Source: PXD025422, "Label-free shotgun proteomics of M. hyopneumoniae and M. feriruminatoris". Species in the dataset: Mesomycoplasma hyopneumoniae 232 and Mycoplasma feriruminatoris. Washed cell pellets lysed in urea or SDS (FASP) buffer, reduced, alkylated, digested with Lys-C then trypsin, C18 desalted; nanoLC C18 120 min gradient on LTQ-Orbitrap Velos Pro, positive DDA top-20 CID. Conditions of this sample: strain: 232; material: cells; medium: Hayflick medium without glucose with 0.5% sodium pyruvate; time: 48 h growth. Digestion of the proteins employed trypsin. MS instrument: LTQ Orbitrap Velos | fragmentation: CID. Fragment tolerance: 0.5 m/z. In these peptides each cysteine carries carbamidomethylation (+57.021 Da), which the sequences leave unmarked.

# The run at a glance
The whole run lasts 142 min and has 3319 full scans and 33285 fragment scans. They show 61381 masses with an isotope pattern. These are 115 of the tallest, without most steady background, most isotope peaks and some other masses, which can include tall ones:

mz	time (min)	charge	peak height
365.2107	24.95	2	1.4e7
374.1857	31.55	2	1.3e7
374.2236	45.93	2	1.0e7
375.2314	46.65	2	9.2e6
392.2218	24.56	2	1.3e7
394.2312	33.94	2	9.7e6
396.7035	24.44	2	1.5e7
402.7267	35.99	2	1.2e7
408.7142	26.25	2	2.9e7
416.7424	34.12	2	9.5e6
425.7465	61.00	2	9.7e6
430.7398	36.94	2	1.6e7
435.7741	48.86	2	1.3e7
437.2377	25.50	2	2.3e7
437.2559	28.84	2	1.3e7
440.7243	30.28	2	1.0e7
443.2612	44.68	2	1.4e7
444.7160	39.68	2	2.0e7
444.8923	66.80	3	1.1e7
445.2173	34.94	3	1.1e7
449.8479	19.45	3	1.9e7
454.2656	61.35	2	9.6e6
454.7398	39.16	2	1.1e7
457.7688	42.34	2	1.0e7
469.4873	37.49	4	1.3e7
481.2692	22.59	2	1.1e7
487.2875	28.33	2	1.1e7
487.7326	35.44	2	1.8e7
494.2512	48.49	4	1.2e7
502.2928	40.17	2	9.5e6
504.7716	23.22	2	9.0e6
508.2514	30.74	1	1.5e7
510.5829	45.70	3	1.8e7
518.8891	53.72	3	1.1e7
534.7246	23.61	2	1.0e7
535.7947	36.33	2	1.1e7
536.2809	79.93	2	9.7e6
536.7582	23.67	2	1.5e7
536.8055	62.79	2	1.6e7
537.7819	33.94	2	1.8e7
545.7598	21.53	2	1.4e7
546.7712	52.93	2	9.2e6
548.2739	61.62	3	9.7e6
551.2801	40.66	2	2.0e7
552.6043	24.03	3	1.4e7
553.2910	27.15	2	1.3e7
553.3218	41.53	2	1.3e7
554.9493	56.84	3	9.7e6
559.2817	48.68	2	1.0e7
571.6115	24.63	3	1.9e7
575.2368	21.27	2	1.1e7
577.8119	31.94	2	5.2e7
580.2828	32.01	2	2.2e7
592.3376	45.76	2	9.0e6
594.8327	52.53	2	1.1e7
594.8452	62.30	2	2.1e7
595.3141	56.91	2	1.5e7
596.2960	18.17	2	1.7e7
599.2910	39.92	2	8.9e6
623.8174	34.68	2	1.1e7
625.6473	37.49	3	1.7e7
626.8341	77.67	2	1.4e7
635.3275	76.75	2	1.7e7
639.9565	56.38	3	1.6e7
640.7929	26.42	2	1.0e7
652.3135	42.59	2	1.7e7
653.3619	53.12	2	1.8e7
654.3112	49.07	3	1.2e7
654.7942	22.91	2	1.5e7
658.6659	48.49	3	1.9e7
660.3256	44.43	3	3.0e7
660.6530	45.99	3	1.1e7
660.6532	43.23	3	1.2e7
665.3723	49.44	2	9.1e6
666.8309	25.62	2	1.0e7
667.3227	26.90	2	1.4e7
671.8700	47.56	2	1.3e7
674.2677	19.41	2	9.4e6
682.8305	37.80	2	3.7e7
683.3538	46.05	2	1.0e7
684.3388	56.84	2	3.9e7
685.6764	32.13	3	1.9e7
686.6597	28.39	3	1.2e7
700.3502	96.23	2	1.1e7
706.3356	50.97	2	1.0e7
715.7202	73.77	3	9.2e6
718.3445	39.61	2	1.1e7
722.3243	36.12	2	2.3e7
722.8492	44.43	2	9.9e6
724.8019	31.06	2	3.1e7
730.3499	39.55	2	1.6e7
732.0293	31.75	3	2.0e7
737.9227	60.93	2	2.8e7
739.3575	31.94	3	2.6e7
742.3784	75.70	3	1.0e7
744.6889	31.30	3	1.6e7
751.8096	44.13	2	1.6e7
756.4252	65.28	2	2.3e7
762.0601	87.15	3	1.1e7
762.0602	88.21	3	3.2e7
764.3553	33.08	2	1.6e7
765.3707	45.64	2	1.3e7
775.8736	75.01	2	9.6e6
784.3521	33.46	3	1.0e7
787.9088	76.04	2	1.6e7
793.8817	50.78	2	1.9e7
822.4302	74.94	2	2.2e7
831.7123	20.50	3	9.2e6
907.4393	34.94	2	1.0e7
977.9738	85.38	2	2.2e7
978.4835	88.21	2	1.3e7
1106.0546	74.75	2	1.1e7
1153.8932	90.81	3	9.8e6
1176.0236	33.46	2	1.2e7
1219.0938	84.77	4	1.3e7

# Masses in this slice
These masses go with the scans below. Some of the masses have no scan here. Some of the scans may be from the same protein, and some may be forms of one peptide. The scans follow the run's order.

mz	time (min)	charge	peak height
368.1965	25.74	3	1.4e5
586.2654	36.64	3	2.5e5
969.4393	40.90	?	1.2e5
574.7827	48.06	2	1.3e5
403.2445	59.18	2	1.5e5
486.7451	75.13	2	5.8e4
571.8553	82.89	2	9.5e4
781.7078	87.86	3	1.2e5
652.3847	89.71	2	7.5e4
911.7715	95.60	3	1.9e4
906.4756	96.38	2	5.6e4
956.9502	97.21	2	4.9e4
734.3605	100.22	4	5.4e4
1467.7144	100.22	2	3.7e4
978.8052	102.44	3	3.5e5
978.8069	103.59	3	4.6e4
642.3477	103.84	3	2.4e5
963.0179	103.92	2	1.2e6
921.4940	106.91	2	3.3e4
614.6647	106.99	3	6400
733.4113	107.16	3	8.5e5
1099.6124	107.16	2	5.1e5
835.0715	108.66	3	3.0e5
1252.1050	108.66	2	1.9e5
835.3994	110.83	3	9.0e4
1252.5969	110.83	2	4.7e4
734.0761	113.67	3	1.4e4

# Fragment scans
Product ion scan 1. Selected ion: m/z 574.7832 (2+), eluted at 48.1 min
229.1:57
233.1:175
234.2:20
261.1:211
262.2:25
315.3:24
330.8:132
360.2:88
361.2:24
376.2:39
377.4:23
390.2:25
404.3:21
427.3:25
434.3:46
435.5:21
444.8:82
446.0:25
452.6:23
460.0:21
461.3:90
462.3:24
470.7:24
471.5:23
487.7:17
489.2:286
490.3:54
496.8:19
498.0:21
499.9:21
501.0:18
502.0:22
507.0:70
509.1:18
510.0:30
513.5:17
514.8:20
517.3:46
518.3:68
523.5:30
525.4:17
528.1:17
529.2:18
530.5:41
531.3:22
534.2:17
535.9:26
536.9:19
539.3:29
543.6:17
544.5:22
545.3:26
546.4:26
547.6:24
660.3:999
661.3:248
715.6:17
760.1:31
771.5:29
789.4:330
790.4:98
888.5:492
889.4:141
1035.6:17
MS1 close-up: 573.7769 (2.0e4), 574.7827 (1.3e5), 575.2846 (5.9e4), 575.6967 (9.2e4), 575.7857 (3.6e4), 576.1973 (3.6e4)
Assignment: LFVEPEGSDR (0.99)
Source protein: Uncharacterized protein (mhp493, Q600G2, Mesomycoplasma hyopneumoniae)
Explained peaks: {"233.1": "a2", "261.1": "b2", "330.8": "y6 2+", "360.2": "b3", "361.2": "b3 M+1", "434.3": "y4", "444.8": "y8 2+", "461.3": "a4", "489.2": "b4", "490.3": "b4 M+1", "518.3": "y9 2+", "545.3": "y5-H2O", "660.3": "y6", "661.3": "y6 M+1", "789.4": "y7", "790.4": "y7 M+1", "888.5": "y8", "889.4": "y8 M+1"}

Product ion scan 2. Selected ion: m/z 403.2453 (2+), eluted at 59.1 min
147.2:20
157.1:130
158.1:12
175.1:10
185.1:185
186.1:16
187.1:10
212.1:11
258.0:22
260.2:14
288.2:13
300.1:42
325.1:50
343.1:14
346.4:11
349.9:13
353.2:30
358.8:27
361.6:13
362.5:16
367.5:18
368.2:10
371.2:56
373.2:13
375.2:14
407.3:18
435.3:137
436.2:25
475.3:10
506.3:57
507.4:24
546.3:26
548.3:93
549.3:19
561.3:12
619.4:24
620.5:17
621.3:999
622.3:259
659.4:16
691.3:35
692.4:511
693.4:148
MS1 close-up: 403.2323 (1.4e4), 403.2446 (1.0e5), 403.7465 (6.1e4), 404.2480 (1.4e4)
Assignment: IADVFIK (0.99)
Source protein: Uncharacterized protein (mhp493, Q600G2, Mesomycoplasma hyopneumoniae)
Explained peaks: {"157.1": "a2", "185.1": "b2", "300.1": "b3", "371.2": "a4", "506.3": "y4", "507.4": "y4 M+1", "546.3": "b5", "621.3": "y5", "622.3": "y5 M+1", "692.4": "y6", "693.4": "y6 M+1"}

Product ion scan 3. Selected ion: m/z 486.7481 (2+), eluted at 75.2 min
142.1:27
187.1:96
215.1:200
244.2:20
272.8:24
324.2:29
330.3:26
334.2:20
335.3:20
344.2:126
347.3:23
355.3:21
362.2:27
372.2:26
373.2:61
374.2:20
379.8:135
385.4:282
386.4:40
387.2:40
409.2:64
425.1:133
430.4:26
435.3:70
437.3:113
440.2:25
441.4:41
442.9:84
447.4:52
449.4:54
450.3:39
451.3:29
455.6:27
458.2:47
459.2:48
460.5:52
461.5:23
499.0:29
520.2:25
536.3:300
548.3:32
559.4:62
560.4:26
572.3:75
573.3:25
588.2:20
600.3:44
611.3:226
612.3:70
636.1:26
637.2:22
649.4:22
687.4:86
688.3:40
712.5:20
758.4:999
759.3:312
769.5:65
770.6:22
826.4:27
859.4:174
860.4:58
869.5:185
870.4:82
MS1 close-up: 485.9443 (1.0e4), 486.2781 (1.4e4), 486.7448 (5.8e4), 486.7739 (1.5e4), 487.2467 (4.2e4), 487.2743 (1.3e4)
Assignment: LTFWYDK (0.98)
Source protein: Uncharacterized protein (mhp493, Q600G2, Mesomycoplasma hyopneumoniae)
Explained peaks: {"187.1": "a2", "215.1": "b2", "244.2": "y2-H2O", "334.2": "a3", "344.2": "b3-H2O", "362.2": "b3", "379.8": "y5 2+", "425.1": "y3", "548.3": "b4", "611.3": "y4", "612.3": "y4 M+1", "758.4": "y5", "759.3": "y5 M+1", "826.4": "b6", "859.4": "y6", "860.4": "y6 M+1"}

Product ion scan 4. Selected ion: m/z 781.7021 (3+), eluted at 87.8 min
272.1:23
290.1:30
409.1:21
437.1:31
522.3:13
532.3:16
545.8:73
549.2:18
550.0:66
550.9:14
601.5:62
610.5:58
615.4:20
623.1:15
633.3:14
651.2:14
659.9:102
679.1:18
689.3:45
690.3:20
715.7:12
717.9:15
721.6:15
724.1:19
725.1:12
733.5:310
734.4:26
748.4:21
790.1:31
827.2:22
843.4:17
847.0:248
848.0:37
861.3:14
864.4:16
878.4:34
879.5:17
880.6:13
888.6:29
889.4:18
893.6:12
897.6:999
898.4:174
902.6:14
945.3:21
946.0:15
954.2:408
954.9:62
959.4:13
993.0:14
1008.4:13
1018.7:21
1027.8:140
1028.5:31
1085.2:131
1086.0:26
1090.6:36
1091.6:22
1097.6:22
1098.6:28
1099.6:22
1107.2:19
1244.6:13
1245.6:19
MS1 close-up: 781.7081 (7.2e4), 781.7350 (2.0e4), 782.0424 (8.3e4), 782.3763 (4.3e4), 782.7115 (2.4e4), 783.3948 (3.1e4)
Assignment: SSDFITNLFVEPEGSDRGSGTK (0.90)
Source protein: Uncharacterized protein (mhp493, Q600G2, Mesomycoplasma hyopneumoniae)
Explained peaks: {"272.1": "b3-H2O", "290.1": "b3", "409.1": "a4", "437.1": "b4", "545.8": "y11 2+", "610.5": "y12 2+", "659.9": "y13 2+", "733.5": "y14 2+", "748.4": "b7-NH3", "790.1": "y15 2+", "847.0": "y16 2+", "878.4": "b8", "879.5": "b8 M+1", "897.6": "y17 2+", "954.2": "y18 2+", "1027.8": "y19 2+", "1085.2": "y20 2+", "1090.6": "y11", "1091.6": "y11 M+1"}

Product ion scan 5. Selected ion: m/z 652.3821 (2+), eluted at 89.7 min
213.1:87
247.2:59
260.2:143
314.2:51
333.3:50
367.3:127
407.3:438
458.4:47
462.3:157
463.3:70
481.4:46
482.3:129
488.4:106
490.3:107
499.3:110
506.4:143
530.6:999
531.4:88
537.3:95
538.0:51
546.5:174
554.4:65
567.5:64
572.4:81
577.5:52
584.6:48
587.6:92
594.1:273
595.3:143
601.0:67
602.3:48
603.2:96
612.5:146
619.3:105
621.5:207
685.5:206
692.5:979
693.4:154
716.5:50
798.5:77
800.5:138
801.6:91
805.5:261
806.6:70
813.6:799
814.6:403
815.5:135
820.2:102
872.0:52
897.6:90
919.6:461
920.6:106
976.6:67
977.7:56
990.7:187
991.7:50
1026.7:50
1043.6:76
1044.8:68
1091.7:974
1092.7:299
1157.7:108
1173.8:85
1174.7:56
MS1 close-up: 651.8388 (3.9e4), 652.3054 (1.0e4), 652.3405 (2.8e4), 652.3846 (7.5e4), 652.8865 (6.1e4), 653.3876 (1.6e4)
Compared with scan 2, the neutral mass is about 498.27 Da heavier. Shared peaks include that scan's y4, y5 and y6. Moved by the same mass: that scan's b3 to 798.5 (b8 here).
Assignment: VITANIADVFIK (0.99)
Source protein: Uncharacterized protein (mhp493, Q600G2, Mesomycoplasma hyopneumoniae)
Explained peaks: {"213.1": "b2", "260.2": "y2", "314.2": "b3", "367.3": "b4-H2O", "407.3": "y3", "481.4": "b5-H2O", "482.3": "b5-NH3", "488.4": "y4-H2O", "499.3": "b5", "506.4": "y4", "546.5": "y10 2+", "594.1": "y11-H2O 2+", "603.2": "y11 2+", "612.5": "b6", "621.5": "y5", "692.5": "y6", "693.4": "y6 M+1", "798.5": "b8", "805.5": "y7", "806.6": "y7 M+1", "897.6": "b9", "919.6": "y8", "920.6": "y8 M+1", "990.7": "y9", "991.7": "y9 M+1", "1026.7": "b10-H2O", "1091.7": "y10", "1092.7": "y10 M+1", "1157.7": "b11"}

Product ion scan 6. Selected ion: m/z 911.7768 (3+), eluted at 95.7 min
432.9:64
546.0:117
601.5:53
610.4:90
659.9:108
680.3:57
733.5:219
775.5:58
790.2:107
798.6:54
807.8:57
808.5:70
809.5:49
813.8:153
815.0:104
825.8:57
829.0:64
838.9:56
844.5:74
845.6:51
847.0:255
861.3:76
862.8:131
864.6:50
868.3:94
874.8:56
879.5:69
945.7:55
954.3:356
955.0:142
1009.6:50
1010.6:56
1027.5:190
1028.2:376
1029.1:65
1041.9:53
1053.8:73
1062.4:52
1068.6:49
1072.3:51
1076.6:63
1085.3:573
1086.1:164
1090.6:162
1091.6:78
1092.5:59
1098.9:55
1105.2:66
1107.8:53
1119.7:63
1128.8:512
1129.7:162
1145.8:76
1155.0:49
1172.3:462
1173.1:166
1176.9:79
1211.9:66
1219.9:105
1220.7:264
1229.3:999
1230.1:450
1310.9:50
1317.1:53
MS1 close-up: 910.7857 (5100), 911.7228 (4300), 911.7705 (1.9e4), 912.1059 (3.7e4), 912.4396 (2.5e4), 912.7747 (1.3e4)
Against scan 4, this peptide measures about 390.22 Da heavier. Shared peaks include that scan's y11 2+, y12 2+, y13 2+, y14 2+, y16 2+, y18 2+, y19 2+ and y20 2+. Moved by the same mass: scan 4's b3 to 680.3 (b6 here).
Assignment: LYNSSDFITNLFVEPEGSDRGSGTK (0.99)
Source protein: Uncharacterized protein (mhp493, Q600G2, Mesomycoplasma hyopneumoniae)
Explained peaks: {"546.0": "y11 2+", "610.4": "y12 2+", "659.9": "y13 2+", "680.3": "b6", "733.5": "y14 2+", "790.2": "y15 2+ or y8-NH3", "847.0": "y16 2+", "864.6": "y9", "954.3": "y18 2+", "955.0": "b17-H2O 2+", "1027.5": "y19 2+", "1085.3": "y20 2+", "1090.6": "y11", "1091.6": "y11 M+1", "1128.8": "y21 2+", "1172.3": "y22 2+", "1229.3": "y23 2+", "1310.9": "y24 2+"}

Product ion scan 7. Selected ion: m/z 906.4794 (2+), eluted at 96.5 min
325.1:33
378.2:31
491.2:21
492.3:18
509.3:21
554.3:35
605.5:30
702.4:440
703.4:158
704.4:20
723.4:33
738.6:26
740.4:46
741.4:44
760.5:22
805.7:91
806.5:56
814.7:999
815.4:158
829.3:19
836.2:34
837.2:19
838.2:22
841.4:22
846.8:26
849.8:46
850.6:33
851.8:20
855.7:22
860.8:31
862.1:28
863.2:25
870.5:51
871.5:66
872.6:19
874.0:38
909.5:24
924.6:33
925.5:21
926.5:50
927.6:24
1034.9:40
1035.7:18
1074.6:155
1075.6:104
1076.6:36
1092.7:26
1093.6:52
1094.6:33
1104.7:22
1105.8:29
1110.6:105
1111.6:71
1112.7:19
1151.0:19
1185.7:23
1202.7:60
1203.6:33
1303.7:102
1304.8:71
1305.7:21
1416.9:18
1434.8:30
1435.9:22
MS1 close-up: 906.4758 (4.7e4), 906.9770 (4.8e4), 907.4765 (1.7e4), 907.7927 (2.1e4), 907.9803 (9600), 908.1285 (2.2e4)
Assignment: IAPNITQWWPNISGSK (0.99)
Source protein: Uncharacterized protein (mhp493, Q600G2, Mesomycoplasma hyopneumoniae)
Explained peaks: {"509.3": "b5", "605.5": "y6", "702.4": "y7", "703.4": "y7 M+1", "738.6": "b7", "805.7": "y14-H2O 2+", "814.7": "y14 2+", "870.5": "y8-H2O", "871.5": "y8-NH3", "872.6": "y8-NH3 M+1", "924.6": "b8", "925.5": "b8 M+1", "1074.6": "y9", "1075.6": "y9 M+1", "1092.7": "b9-H2O", "1093.6": "b9-NH3", "1094.6": "b9-NH3 M+1", "1110.6": "b9", "1111.6": "b9 M+1", "1202.7": "y10", "1203.6": "y10 M+1", "1303.7": "y11", "1434.8": "b12", "1435.9": "b12 M+1"}

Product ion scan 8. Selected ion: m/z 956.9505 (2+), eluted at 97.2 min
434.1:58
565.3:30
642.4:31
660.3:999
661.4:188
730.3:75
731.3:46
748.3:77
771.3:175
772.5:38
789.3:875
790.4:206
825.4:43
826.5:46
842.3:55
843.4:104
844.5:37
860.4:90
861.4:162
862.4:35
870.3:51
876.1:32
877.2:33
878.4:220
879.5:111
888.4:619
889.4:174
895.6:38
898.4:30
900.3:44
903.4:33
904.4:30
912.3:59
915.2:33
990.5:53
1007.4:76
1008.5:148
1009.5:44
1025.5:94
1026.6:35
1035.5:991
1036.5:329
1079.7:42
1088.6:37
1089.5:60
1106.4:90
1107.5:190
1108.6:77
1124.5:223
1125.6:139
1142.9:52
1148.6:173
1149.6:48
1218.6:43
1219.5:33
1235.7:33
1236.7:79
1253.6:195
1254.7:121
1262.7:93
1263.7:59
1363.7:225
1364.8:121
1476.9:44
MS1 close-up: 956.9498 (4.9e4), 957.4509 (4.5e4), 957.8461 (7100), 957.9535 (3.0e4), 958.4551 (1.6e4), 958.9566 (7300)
Against scan 1, this peptide measures about 764.33 Da heavier. The peaks in common include that scan's y4, y6, y7 and y8. Shifted by that mass: scan 1's b2 to 1025.5 (b9 here), b3 to 1124.5 (b10 here), b4 to 1253.6 (b11 here).
Assignment: SSDFITNLFVEPEGSDR (0.99)
Source protein: Uncharacterized protein (mhp493, Q600G2, Mesomycoplasma hyopneumoniae)
Explained peaks: {"434.1": "y4", "660.3": "y6", "661.4": "y6 M+1", "748.3": "b7-NH3", "771.3": "y7-H2O", "789.3": "y7", "790.4": "y7 M+1", "860.4": "b8-H2O", "861.4": "b8-NH3", "862.4": "b8-NH3 M+1", "878.4": "b8", "879.5": "b8 M+1", "888.4": "y8", "889.4": "y8 M+1", "1007.4": "b9-H2O", "1008.5": "b9-NH3", "1009.5": "b9-NH3 M+1", "1025.5": "b9", "1026.6": "b9 M+1", "1035.5": "y9", "1036.5": "y9 M+1", "1107.5": "b10-NH3", "1108.6": "b10-NH3 M+1", "1124.5": "b10", "1125.6": "b10 M+1", "1148.6": "y10", "1149.6": "y10 M+1", "1235.7": "b11-H2O", "1236.7": "b11-NH3", "1253.6": "b11", "1254.7": "b11 M+1", "1262.7": "y11", "1263.7": "y11 M+1", "1363.7": "y12", "1364.8": "y12 M+1"}

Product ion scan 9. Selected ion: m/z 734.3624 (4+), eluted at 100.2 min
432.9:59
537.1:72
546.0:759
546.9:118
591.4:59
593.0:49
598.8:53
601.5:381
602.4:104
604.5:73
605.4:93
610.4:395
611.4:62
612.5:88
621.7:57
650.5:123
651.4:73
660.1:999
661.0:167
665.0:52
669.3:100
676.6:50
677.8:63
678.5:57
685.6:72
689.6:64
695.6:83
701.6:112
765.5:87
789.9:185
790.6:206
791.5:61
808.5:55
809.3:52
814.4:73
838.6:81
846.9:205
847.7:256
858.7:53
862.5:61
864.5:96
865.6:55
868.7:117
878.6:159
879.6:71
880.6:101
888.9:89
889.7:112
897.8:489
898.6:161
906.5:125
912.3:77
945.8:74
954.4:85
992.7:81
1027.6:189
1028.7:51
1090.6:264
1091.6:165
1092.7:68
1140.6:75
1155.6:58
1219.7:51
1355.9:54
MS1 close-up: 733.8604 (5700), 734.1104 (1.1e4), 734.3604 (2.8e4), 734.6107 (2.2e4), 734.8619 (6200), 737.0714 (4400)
Assignment: VTLYNSSDFITNLFVEPEGSDRGSGTK as its M+1 isotope (0.95)
Source protein: Uncharacterized protein (mhp493, Q600G2, Mesomycoplasma hyopneumoniae)
Explained peaks: {"432.9": "y9 2+", "546.0": "y11 2+", "591.4": "b5", "605.4": "y6", "610.4": "y12 2+", "650.5": "a6", "660.1": "y13 2+", "678.5": "b6", "765.5": "b7", "789.9": "y15 2+", "808.5": "b14 2+", "846.9": "y16 2+", "862.5": "b8-H2O", "864.5": "y9", "865.6": "y9 M+1", "880.6": "b8", "897.8": "y17 2+", "954.4": "y18 2+", "1027.6": "b9 or y19 2+", "1090.6": "y11", "1091.6": "y11 M+1", "1140.6": "b10", "1219.7": "y12", "1355.9": "b12"}

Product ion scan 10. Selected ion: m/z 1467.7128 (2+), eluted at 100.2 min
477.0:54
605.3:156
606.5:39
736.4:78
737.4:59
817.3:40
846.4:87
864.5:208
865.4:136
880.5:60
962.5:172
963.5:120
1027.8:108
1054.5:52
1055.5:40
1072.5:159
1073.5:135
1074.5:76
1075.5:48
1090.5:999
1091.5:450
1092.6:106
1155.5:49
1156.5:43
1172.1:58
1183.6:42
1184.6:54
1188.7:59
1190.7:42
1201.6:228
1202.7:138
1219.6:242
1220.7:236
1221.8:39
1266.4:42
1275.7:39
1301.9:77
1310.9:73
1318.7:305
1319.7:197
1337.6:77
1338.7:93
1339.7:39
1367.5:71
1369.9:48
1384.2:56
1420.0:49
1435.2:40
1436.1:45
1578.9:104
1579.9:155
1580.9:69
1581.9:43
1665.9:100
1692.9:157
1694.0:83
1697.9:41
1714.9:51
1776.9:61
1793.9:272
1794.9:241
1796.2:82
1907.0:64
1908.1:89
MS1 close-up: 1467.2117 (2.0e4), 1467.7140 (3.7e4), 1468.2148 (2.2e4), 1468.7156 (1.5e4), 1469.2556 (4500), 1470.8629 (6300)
Assignment: VTLYNSSDFITNLFVEPEGSDRGSGTK as its M+1 isotope (0.98)
Source protein: Uncharacterized protein (mhp493, Q600G2, Mesomycoplasma hyopneumoniae)
Explained peaks: {"605.3": "y6", "846.4": "y9-H2O", "864.5": "y9", "865.4": "y9 M+1", "880.5": "b8", "1027.8": "y19 2+", "1072.5": "y11-H2O", "1073.5": "y11-H2O M+1", "1090.5": "y11", "1091.5": "y11 M+1", "1172.1": "y22 2+", "1201.6": "y12-H2O", "1202.7": "y12-H2O M+1", "1219.6": "y12", "1310.9": "y24 2+", "1318.7": "y13", "1319.7": "y13 M+1", "1337.6": "b12-H2O", "1338.7": "b12-NH3", "1339.7": "b12-NH3 M+1", "1578.9": "y15", "1692.9": "y16", "1694.0": "y16 M+1", "1697.9": "b15-NH3", "1714.9": "b15", "1776.9": "y17-NH3", "1793.9": "y17", "1794.9": "y17 M+1", "1907.0": "y18", "1908.1": "y18 M+1"}

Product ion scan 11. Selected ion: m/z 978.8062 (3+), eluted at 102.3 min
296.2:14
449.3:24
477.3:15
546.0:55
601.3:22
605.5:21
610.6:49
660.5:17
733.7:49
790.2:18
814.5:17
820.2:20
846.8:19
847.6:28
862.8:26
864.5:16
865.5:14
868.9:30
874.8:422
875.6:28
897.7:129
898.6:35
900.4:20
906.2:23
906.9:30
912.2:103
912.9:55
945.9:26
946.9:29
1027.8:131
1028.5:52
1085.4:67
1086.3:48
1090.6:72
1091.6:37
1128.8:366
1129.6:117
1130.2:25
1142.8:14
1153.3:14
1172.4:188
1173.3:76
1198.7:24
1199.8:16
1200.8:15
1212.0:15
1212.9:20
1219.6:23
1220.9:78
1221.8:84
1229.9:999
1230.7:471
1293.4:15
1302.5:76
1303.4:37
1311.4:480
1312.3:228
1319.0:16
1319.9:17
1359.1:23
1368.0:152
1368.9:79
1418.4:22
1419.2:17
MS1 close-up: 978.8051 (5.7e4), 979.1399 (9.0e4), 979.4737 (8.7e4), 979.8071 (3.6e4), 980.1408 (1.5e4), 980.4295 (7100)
Compared with scan 6, the neutral mass is about 201.09 Da heavier. The peaks in common include scan 6's y11, y11 2+, y14 2+, y19 2+, y20 2+, y21 2+ and y22 2+.
Assignment: VTLYN(deam)SSDFITNLFVEPEGSDRGSGTK (0.55); alternatively VTLYNSSDFITN(deam)LFVEPEGSDRGSGTK (0.15); alternatively another sequence or form (0.30)
Too few site-determining ions to place the modification firmly.
Source protein: Uncharacterized protein (mhp493, Q600G2, Mesomycoplasma hyopneumoniae), if the peptide is right
Explained peaks, assuming the first: {"449.3": "y5", "546.0": "y11 2+", "605.5": "y6", "733.7": "y14 2+", "820.2": "y23 3+", "874.8": "y24 3+", "897.7": "y17 2+", "912.2": "y25 3+", "1027.8": "y19 2+", "1085.4": "y20 2+", "1090.6": "y11", "1091.6": "y11 M+1", "1128.8": "y21 2+", "1172.4": "y22 2+", "1219.6": "y12", "1229.9": "y23 2+", "1311.4": "y24 2+", "1368.0": "y25 2+", "1418.4": "y26 2+"}

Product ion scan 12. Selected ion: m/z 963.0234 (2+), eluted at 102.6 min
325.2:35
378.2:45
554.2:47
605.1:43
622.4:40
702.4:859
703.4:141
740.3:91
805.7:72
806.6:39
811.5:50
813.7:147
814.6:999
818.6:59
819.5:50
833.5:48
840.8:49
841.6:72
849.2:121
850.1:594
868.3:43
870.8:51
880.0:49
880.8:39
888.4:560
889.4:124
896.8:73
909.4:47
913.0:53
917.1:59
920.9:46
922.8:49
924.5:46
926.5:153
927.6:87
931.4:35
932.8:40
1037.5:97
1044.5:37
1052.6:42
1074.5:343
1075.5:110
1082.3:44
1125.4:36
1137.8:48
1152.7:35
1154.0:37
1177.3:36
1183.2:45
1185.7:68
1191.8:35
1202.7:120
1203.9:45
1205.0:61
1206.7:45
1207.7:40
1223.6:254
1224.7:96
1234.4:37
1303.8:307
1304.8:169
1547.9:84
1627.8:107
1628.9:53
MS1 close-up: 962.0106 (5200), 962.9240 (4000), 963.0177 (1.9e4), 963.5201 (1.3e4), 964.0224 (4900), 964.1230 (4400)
Compared with scan 7, this peptide measures about 113.09 Da heavier. Recurring here: that scan's y7, y9, y10, y11 and y14 2+. Moved by the same mass: scan 7's b5 to 622.4 (b6 here), b8 to 1037.5 (b9 here), b9 to 1223.6 (b10 here), b12 to 1547.9 (b13 here).
Assignment: LIAPNITQWWPNISGSK (0.90)
Source protein: Uncharacterized protein (mhp493, Q600G2, Mesomycoplasma hyopneumoniae)
Explained peaks: {"378.2": "y4", "622.4": "b6", "702.4": "y7", "703.4": "y7 M+1", "814.6": "y14 2+", "833.5": "b8-H2O", "850.1": "y15 2+", "888.4": "y8", "889.4": "y8 M+1", "1037.5": "b9", "1074.5": "y9", "1075.5": "y9 M+1", "1202.7": "y10", "1203.9": "y10 M+1", "1206.7": "b10-NH3", "1207.7": "b10-NH3 M+1", "1223.6": "b10", "1224.7": "b10 M+1", "1303.8": "y11", "1304.8": "y11 M+1", "1547.9": "b13", "1627.8": "y14", "1628.9": "y14 M+1"}

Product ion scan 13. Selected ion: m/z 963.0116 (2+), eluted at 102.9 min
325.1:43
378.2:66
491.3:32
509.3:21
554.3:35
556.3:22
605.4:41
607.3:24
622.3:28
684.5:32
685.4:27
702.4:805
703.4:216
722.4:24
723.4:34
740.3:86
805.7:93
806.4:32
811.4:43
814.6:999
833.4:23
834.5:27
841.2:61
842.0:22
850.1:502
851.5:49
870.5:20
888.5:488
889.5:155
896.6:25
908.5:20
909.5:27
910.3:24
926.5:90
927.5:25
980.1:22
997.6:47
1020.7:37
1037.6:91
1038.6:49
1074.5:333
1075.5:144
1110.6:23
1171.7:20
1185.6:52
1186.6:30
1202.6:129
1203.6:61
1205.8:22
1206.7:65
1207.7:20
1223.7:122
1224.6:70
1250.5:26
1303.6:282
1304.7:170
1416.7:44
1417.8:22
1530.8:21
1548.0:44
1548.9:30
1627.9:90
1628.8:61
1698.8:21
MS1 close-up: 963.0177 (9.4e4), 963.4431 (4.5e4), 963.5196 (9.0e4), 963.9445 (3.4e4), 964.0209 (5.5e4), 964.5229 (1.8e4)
The same precursor as scan 12 and at about the same time. Recurring here: scan 12's y7, y8, y9, y10, y11, y14, y14 2+ and y15 2+.
Assignment: LIAPNITQWWPNISGSK (0.90)
Source protein: Uncharacterized protein (mhp493, Q600G2, Mesomycoplasma hyopneumoniae)
Explained peaks: {"378.2": "y4", "509.3": "b5", "622.3": "b6", "702.4": "y7", "703.4": "y7 M+1", "723.4": "b7", "814.6": "y14 2+", "834.5": "b8-NH3", "850.1": "y15 2+", "851.5": "b8", "870.5": "y8-H2O", "888.5": "y8", "889.5": "y8 M+1", "1020.7": "b9-NH3", "1037.6": "b9", "1038.6": "b9 M+1", "1074.5": "y9", "1075.5": "y9 M+1", "1185.6": "y10-NH3", "1186.6": "y10-NH3 M+1", "1202.6": "y10", "1203.6": "y10 M+1", "1206.7": "b10-NH3", "1207.7": "b10-NH3 M+1", "1223.7": "b10", "1224.6": "b10 M+1", "1303.6": "y11", "1304.7": "y11 M+1", "1548.0": "b13", "1548.9": "b13 M+1", "1627.9": "y14", "1628.8": "y14 M+1", "1698.8": "y15"}

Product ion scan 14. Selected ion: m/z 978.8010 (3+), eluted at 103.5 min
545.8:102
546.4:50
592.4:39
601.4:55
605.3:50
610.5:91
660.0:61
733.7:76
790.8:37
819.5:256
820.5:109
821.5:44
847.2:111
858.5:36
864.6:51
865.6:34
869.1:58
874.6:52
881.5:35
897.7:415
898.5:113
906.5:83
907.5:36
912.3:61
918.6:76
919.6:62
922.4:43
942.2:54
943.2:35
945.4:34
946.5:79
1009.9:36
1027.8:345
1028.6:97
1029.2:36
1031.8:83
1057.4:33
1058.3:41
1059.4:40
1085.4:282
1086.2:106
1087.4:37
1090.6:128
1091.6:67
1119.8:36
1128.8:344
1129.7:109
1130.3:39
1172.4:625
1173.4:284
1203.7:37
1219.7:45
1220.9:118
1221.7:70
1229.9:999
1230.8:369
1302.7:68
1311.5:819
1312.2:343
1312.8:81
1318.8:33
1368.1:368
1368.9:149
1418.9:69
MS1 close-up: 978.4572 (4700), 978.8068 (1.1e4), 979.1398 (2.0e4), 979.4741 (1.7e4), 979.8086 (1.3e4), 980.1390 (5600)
Compared with scan 6, this peptide measures about 201.07 Da heavier. Shared peaks include scan 6's y11 2+, y12 2+, y13 2+, y16 2+, y19 2+, y20 2+, y21 2+ and y22 2+. Moved by the same mass: scan 6's b6 to 881.5 (b8 here).
Assignment: VTLYN(deam)SSDFITNLFVEPEGSDRGSGTK (0.85); alternatively VTLYNSSDFITN(deam)LFVEPEGSDRGSGTK (0.05)
Too few site-determining ions to place the modification firmly.
Source protein: Uncharacterized protein (mhp493, Q600G2, Mesomycoplasma hyopneumoniae)
Explained peaks, assuming the first: {"545.8": "y11 2+", "592.4": "b5", "605.3": "y6", "610.5": "y12 2+", "660.0": "y13 2+", "847.2": "y16 2+", "858.5": "b15 2+", "881.5": "b8", "897.7": "y17 2+", "1027.8": "y19 2+", "1028.6": "b9", "1085.4": "y20 2+", "1090.6": "y11", "1091.6": "y11 M+1", "1128.8": "y21 2+", "1172.4": "y22 2+", "1219.7": "y12", "1220.9": "y23-H2O 2+", "1229.9": "y23 2+", "1311.5": "y24 2+", "1318.8": "y13", "1368.1": "y25 2+"}

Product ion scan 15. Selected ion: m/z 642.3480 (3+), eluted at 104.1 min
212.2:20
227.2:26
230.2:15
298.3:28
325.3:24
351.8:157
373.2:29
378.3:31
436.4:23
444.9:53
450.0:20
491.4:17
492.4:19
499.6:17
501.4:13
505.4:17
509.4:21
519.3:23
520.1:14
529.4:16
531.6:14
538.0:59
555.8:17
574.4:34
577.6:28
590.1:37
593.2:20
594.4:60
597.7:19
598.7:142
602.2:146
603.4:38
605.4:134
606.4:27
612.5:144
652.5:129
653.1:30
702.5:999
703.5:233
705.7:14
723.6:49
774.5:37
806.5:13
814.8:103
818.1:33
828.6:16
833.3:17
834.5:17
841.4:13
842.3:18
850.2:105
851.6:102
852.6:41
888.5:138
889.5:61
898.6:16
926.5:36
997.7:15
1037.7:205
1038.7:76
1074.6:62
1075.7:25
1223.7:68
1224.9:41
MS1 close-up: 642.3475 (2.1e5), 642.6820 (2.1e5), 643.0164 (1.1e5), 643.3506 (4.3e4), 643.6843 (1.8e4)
The same neutral mass as scan 12, at another charge, but 2 min later. Recurring here: that scan's b9, b10, y4, y7, y8, y9, y14 2+ and y15 2+.
Assignment: LIAPNITQWWPNISGSK (0.99)
Source protein: Uncharacterized protein (mhp493, Q600G2, Mesomycoplasma hyopneumoniae)
Explained peaks: {"227.2": "b2", "298.3": "b3", "351.8": "y7 2+", "378.3": "y4", "444.9": "y8 2+", "509.4": "b5", "519.3": "b9 2+", "538.0": "y9 2+", "594.4": "a6", "602.2": "y10 2+", "605.4": "y6", "606.4": "y6 M+1", "612.5": "b10 2+", "652.5": "y11 2+", "702.5": "y7", "703.5": "y7 M+1", "723.6": "b7", "774.5": "b13 2+", "814.8": "y14 2+", "818.1": "b14 2+", "850.2": "y15 2+", "851.6": "b8", "852.6": "b8 M+1", "888.5": "y8", "889.5": "y8 M+1", "1037.7": "b9", "1038.7": "b9 M+1", "1074.6": "y9", "1075.7": "y9 M+1", "1223.7": "b10", "1224.9": "b10 M+1"}

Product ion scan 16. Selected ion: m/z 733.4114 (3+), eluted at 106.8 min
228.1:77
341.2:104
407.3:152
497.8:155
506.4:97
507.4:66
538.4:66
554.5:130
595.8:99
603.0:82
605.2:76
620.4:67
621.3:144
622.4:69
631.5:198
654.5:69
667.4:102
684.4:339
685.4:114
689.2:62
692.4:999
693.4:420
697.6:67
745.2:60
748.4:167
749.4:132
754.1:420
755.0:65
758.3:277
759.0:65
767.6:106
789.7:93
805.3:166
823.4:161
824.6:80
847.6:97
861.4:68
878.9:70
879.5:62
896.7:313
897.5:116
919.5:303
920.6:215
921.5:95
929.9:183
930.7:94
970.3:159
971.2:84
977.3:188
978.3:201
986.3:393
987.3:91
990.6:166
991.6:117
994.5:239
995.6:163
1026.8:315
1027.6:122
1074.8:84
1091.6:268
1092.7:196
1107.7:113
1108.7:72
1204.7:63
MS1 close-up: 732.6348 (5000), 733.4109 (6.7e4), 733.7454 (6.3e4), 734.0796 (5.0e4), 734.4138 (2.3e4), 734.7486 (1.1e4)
Compared with scan 5, the neutral mass is about 894.46 Da heavier. Recurring here: scan 5's y4, y5, y6, y7, y8, y9, y10 and y11 2+. Shifted by that mass: that scan's b2 to 1107.7 (b10 here).
Assignment: NIITNQPNVITANIADVFIK (0.99)
Source protein: Uncharacterized protein (mhp493, Q600G2, Mesomycoplasma hyopneumoniae)
Explained peaks: {"228.1": "b2", "341.2": "b3", "407.3": "y3", "506.4": "y4", "538.4": "b5-H2O", "554.5": "b10 2+", "595.8": "b11-H2O 2+", "603.0": "y11 2+", "621.3": "y5", "622.4": "y5 M+1", "631.5": "b12-H2O 2+", "667.4": "b6-NH3", "684.4": "b6", "685.4": "b6 M+1", "692.4": "y6", "693.4": "y6 M+1", "697.6": "b13 2+", "754.1": "b14 2+", "758.3": "y14 2+", "789.7": "b15 2+", "805.3": "y7", "878.9": "y16 2+", "896.7": "b17 2+", "919.5": "y8", "920.6": "y8 M+1", "929.9": "y17 2+", "970.3": "b18 2+", "986.3": "y18 2+", "990.6": "y9", "991.6": "y9 M+1", "994.5": "b9", "995.6": "b9 M+1", "1026.8": "b19 2+", "1091.6": "y10", "1092.7": "y10 M+1", "1107.7": "b10", "1108.7": "b10 M+1", "1204.7": "y11"}

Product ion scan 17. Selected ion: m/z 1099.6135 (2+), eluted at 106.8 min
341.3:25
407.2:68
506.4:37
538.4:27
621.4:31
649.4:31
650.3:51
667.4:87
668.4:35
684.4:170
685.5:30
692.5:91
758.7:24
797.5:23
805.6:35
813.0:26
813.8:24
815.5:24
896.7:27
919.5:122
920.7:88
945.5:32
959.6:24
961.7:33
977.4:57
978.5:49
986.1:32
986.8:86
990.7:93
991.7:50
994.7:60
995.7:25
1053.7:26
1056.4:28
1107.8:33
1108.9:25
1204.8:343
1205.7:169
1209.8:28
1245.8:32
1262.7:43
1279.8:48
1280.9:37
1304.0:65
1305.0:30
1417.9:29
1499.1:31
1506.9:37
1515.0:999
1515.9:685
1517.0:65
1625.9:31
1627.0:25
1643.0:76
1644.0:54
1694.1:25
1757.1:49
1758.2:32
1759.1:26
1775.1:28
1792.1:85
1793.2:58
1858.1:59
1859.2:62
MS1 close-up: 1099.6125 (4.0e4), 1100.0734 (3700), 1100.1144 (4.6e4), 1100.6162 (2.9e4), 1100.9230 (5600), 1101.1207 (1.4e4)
Same neutral mass as scan 16, at another charge and at about the same time. Recurring here: that scan's y3, y4, y5, y6, y7, y8, y9 and y11.
Assignment: NIITNQPNVITANIADVFIK (0.99)
Source protein: Uncharacterized protein (mhp493, Q600G2, Mesomycoplasma hyopneumoniae)
Explained peaks: {"341.3": "b3", "407.2": "y3", "506.4": "y4", "538.4": "b5-H2O", "621.4": "y5", "667.4": "b6-NH3", "668.4": "b6-NH3 M+1", "684.4": "b6", "685.5": "b6 M+1", "692.5": "y6", "805.6": "y7", "919.5": "y8", "920.7": "y8 M+1", "990.7": "y9", "991.7": "y9 M+1", "994.7": "b9", "995.7": "b9 M+1", "1107.8": "b10", "1108.9": "b10 M+1", "1204.8": "y11", "1205.7": "y11 M+1", "1262.7": "b12-NH3", "1279.8": "b12", "1280.9": "b12 M+1", "1304.0": "y12", "1305.0": "y12 M+1", "1417.9": "y13", "1506.9": "b14", "1515.0": "y14", "1515.9": "y14 M+1", "1625.9": "y15-NH3", "1627.0": "y15-NH3 M+1", "1643.0": "y15", "1644.0": "y15 M+1", "1757.1": "y16", "1758.2": "y16 M+1", "1775.1": "b17-NH3", "1792.1": "b17", "1793.2": "b17 M+1", "1858.1": "y17", "1859.2": "y17 M+1"}

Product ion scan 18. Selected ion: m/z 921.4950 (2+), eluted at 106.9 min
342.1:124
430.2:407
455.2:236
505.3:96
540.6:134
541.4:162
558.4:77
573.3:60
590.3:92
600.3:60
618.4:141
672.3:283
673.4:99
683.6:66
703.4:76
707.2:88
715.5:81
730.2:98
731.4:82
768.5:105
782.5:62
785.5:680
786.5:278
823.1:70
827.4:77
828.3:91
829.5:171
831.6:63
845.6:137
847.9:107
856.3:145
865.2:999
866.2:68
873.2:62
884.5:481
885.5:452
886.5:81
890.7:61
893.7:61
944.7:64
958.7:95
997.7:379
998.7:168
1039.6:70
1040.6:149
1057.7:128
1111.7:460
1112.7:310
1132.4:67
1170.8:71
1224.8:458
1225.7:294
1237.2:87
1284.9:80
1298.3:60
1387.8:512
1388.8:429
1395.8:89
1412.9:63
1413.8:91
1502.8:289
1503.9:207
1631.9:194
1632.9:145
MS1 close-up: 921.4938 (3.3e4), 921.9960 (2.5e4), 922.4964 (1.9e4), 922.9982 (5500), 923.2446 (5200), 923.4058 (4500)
Assignment: LPEN(deam)YLNLVLNQPWK (0.98)
Source protein: Uncharacterized protein (mhp493, Q600G2, Mesomycoplasma hyopneumoniae)
Explained peaks: {"430.2": "y3", "455.2": "b4", "541.4": "y4-NH3", "558.4": "y4", "590.3": "a5", "600.3": "b5-H2O", "618.4": "b5", "672.3": "y5", "673.4": "y5 M+1", "703.4": "a6", "731.4": "b6", "768.5": "y6-NH3", "785.5": "y6", "786.5": "y6 M+1", "827.4": "b7-H2O", "845.6": "b7", "865.2": "y14 2+", "884.5": "y7", "997.7": "y8", "998.7": "y8 M+1", "1039.6": "b9-H2O", "1040.6": "b9-NH3", "1057.7": "b9", "1111.7": "y9", "1112.7": "y9 M+1", "1170.8": "b10", "1224.8": "y10", "1225.7": "y10 M+1", "1284.9": "b11", "1387.8": "y11", "1388.8": "y11 M+1", "1395.8": "b12-NH3", "1412.9": "b12", "1502.8": "y12", "1503.9": "y12 M+1", "1631.9": "y13", "1632.9": "y13 M+1"}

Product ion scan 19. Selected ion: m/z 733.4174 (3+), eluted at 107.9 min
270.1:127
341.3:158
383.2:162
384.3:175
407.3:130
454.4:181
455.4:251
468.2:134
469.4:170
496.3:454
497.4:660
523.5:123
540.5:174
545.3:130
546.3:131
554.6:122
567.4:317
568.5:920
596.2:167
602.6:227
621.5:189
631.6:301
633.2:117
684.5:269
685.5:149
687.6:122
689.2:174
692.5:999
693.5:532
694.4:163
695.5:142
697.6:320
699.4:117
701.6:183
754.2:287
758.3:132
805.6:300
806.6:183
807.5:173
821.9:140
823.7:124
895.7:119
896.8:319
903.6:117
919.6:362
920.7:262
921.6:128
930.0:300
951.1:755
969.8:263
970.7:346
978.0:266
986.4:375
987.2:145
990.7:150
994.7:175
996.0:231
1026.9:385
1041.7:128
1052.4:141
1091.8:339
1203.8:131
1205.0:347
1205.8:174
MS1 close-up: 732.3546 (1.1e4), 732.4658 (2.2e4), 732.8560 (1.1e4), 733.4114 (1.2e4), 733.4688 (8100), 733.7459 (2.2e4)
Same neutral mass as scan 17, in a different charge state. The peaks in common include scan 17's b6, b9, y3, y5, y6, y7, y8 and y9.
Assignment: NIITNQPNVITANIADVFIK (0.90)
Source protein: Uncharacterized protein (mhp493, Q600G2, Mesomycoplasma hyopneumoniae)
Explained peaks: {"341.3": "b3", "407.3": "y3", "546.3": "y10 2+", "554.6": "b10 2+", "621.5": "y5", "631.6": "b12-H2O 2+", "684.5": "b6", "685.5": "b6 M+1", "692.5": "y6", "693.5": "y6 M+1", "697.6": "b13 2+", "754.2": "b14 2+", "758.3": "y14 2+", "805.6": "y7", "806.6": "y7 M+1", "895.7": "b8", "896.8": "b17 2+", "919.6": "y8", "920.7": "y8 M+1", "930.0": "y17 2+", "986.4": "y18 2+", "990.7": "y9", "994.7": "b9", "1026.9": "b19 2+", "1091.8": "y10"}

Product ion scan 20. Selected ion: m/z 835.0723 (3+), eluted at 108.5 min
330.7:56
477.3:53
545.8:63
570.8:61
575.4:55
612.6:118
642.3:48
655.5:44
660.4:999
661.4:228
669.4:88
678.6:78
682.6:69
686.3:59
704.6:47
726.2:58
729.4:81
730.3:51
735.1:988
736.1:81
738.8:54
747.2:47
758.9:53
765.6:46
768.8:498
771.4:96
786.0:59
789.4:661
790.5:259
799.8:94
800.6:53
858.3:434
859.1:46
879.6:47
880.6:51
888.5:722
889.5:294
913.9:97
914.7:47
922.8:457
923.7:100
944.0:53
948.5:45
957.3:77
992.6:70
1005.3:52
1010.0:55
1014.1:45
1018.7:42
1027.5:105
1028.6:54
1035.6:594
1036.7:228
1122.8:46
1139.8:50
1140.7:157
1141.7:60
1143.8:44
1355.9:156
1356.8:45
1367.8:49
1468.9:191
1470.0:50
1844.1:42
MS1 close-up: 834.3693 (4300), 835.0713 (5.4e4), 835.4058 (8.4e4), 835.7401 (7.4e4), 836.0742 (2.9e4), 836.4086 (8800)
Compared with scan 8, this peptide measures about 590.31 Da heavier. The peaks in common include scan 8's y6, y7, y8 and y9. Shifted by that mass: that scan's b8 to 1468.9 (b13 here), b11 to 1844.1 (b16 here).
Assignment: VTLYNSSDFITNLFVEPEGSDR (0.99)
Source protein: Uncharacterized protein (mhp493, Q600G2, Mesomycoplasma hyopneumoniae)
Explained peaks: {"330.7": "y6 2+", "477.3": "b4", "612.6": "b11-H2O 2+", "660.4": "y6", "669.4": "b12-H2O 2+", "682.6": "y12 2+", "726.2": "b13-H2O 2+", "735.1": "b13 2+", "765.6": "b7", "771.4": "y7-H2O", "789.4": "y7", "790.5": "y7 M+1", "799.8": "b14-H2O 2+", "858.3": "b15 2+", "880.6": "b8", "888.5": "y8", "889.5": "y8 M+1", "913.9": "y16 2+ or b16-H2O 2+", "922.8": "b16 2+", "957.3": "y17 2+", "1014.1": "y18 2+", "1027.5": "b9", "1028.6": "b9 M+1", "1035.6": "y9", "1036.7": "y9 M+1", "1140.7": "b10", "1141.7": "b10 M+1", "1355.9": "b12", "1356.8": "b12 M+1", "1468.9": "b13", "1470.0": "b13 M+1", "1844.1": "b16"}

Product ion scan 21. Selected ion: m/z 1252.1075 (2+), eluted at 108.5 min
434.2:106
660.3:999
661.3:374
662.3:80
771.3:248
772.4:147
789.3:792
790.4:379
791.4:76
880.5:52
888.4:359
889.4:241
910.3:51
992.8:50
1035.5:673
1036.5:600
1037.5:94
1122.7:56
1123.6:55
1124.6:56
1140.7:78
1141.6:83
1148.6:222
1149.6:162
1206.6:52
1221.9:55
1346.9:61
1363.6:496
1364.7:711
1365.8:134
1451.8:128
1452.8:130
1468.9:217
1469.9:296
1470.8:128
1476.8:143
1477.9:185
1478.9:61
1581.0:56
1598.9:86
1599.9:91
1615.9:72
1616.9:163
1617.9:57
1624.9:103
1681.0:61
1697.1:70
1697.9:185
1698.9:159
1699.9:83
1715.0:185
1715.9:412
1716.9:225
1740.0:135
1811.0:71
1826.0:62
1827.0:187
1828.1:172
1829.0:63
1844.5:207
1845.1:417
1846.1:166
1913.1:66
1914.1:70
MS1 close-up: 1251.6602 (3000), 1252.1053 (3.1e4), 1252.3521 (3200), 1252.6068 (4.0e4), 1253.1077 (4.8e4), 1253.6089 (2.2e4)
The same neutral mass as scan 20, in a different charge state and at about the same time. Shared peaks include that scan's b8, b10, b13, y6, y7, y8 and y9.
Assignment: VTLYNSSDFITNLFVEPEGSDR (0.99)
Source protein: Uncharacterized protein (mhp493, Q600G2, Mesomycoplasma hyopneumoniae)
Explained peaks: {"434.2": "y4", "660.3": "y6", "661.3": "y6 M+1", "771.3": "y7-H2O", "772.4": "y7-H2O M+1", "789.3": "y7", "790.4": "y7 M+1", "880.5": "b8", "888.4": "y8", "889.4": "y8 M+1", "1035.5": "y9", "1122.7": "b10-H2O", "1140.7": "b10", "1148.6": "y10", "1149.6": "y10 M+1", "1363.6": "y12", "1451.8": "b13-NH3", "1452.8": "b13-NH3 M+1", "1468.9": "b13", "1476.8": "y13", "1598.9": "b14-NH3", "1599.9": "b14-NH3 M+1", "1615.9": "b14"}

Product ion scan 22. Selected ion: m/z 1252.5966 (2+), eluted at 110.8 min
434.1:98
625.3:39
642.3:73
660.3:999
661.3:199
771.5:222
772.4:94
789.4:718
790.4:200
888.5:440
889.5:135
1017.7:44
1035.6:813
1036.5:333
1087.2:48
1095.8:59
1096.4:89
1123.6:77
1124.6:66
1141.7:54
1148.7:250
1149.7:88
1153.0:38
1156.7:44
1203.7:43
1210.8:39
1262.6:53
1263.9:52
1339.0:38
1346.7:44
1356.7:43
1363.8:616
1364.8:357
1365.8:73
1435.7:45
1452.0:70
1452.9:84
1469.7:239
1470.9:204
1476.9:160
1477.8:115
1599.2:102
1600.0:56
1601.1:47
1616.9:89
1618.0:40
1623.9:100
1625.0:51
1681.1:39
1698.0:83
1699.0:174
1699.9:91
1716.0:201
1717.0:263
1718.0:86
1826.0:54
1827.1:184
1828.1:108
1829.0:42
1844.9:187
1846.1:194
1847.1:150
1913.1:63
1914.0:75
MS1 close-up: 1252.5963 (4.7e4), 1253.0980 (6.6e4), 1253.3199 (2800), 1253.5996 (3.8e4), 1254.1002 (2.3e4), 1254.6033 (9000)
Relative to scan 21, this peptide measures about 0.98 Da heavier. Shared peaks include that scan's y6, y7, y8, y9, y10, y12 and y13.
Assignment: VTLYN(deam)SSDFITNLFVEPEGSDR (0.90)
Source protein: Uncharacterized protein (mhp493, Q600G2, Mesomycoplasma hyopneumoniae)
Explained peaks: {"642.3": "y6-H2O", "660.3": "y6", "771.5": "y7-H2O", "789.4": "y7", "790.4": "y7 M+1", "888.5": "y8", "889.5": "y8 M+1", "1017.7": "y9-H2O", "1035.6": "y9", "1036.5": "y9 M+1", "1087.2": "y19-H2O 2+", "1096.4": "y19 2+", "1123.6": "b10-H2O", "1141.7": "b10", "1148.7": "y10", "1149.7": "y10 M+1", "1262.6": "y11", "1346.7": "y12-NH3", "1356.7": "b12", "1363.8": "y12", "1364.8": "y12 M+1", "1452.9": "b13-NH3", "1469.7": "b13", "1470.9": "b13 M+1", "1476.9": "y13", "1477.8": "y13 M+1", "1616.9": "b14", "1618.0": "b14 M+1", "1623.9": "y14", "1625.0": "y14 M+1", "1698.0": "b15-H2O", "1699.0": "b15-NH3", "1699.9": "b15-NH3 M+1", "1716.0": "b15", "1717.0": "b15 M+1", "1826.0": "y16", "1827.1": "b16-H2O", "1828.1": "b16-H2O M+1", "1844.9": "b16", "1846.1": "b16 M+1", "1913.1": "y17"}

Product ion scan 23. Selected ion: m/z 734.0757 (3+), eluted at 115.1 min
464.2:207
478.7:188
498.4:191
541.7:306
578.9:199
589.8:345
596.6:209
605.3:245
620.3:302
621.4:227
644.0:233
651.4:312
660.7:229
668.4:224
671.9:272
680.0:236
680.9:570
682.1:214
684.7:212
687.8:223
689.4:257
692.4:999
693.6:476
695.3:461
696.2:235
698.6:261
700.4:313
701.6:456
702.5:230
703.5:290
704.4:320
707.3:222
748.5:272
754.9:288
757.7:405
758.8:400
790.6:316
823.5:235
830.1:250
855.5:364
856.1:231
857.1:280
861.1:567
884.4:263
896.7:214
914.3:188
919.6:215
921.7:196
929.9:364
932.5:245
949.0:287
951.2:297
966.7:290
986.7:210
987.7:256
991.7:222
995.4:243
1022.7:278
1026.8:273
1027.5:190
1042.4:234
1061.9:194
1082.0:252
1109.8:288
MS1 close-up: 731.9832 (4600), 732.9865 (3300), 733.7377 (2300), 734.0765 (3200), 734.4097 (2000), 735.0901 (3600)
Assignment: DIITNQPNVITAN(deam)IADVFIK (0.30); alternatively DIITNQPNVITANIADVFIK as its M+1 isotope (0.25); alternatively DIITN(deam)QPNVITANIADVFIK (0.05); alternatively another sequence or form (0.40)
The 1 Da shift has two readings: isotope or deamidation.
Source protein: Uncharacterized protein (mhp493, Q600G2, Mesomycoplasma hyopneumoniae) (or a close relative), if the peptide is right
Explained peaks, assuming the first: {"605.3": "b11 2+", "692.4": "y6", "693.6": "y6 M+1", "698.6": "b13 2+", "754.9": "b14 2+", "790.6": "b15 2+", "929.9": "y17 2+", "986.7": "y18 2+", "991.7": "y9", "995.4": "b9", "1027.5": "b19 2+"}

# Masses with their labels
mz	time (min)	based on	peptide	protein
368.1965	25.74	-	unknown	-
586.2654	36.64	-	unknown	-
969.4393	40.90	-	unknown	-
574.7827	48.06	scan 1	LFVEPEGSDR	mhp493
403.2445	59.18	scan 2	IADVFIK	mhp493
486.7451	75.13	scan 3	LTFWYDK	mhp493
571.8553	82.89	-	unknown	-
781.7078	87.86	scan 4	SSDFITNLFVEPEGSDRGSGTK	mhp493
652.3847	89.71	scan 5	VITANIADVFIK	mhp493
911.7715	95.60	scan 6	LYNSSDFITNLFVEPEGSDRGSGTK	mhp493
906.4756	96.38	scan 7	IAPNITQWWPNISGSK	mhp493
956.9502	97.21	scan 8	SSDFITNLFVEPEGSDR	mhp493
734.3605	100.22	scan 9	VTLYNSSDFITNLFVEPEGSDRGSGTK as its M+1 isotope	mhp493
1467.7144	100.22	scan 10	VTLYNSSDFITNLFVEPEGSDRGSGTK as its M+1 isotope	mhp493
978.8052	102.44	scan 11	VTLYN(deam)SSDFITNLFVEPEGSDRGSGTK (uncertain)	mhp493, if the peptide is right
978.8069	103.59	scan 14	VTLYN(deam)SSDFITNLFVEPEGSDRGSGTK (site uncertain)	mhp493
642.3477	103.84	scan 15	LIAPNITQWWPNISGSK	mhp493
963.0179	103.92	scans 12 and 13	LIAPNITQWWPNISGSK	mhp493
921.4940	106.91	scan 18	LPEN(deam)YLNLVLNQPWK	mhp493
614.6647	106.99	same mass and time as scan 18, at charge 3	LPEN(deam)YLNLVLNQPWK	mhp493
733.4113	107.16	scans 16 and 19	NIITNQPNVITANIADVFIK	mhp493
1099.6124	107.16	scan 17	NIITNQPNVITANIADVFIK	mhp493
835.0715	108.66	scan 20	VTLYNSSDFITNLFVEPEGSDR	mhp493
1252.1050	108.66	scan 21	VTLYNSSDFITNLFVEPEGSDR	mhp493
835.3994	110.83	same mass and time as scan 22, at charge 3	VTLYN(deam)SSDFITNLFVEPEGSDR	mhp493
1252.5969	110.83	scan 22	VTLYN(deam)SSDFITNLFVEPEGSDR	mhp493
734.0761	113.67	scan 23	DIITNQPNVITAN(deam)IADVFIK (only a guess)	mhp493 (or a close relative), if the peptide is right

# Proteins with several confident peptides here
- Scans 1, 2, 3, 4, 5, 6, 7, 8, 9, 10, 12, 13, 14, 15, 16, 17, 18, 19, 20, 21 and 22: 13 peptides of Uncharacterized protein (mhp493, Q600G2, Mesomycoplasma hyopneumoniae). These scans cover residues 1560-1601, 1622-1648 and 1659-1675 of its 1879 residues. Scans 11 and 23 may belong here too.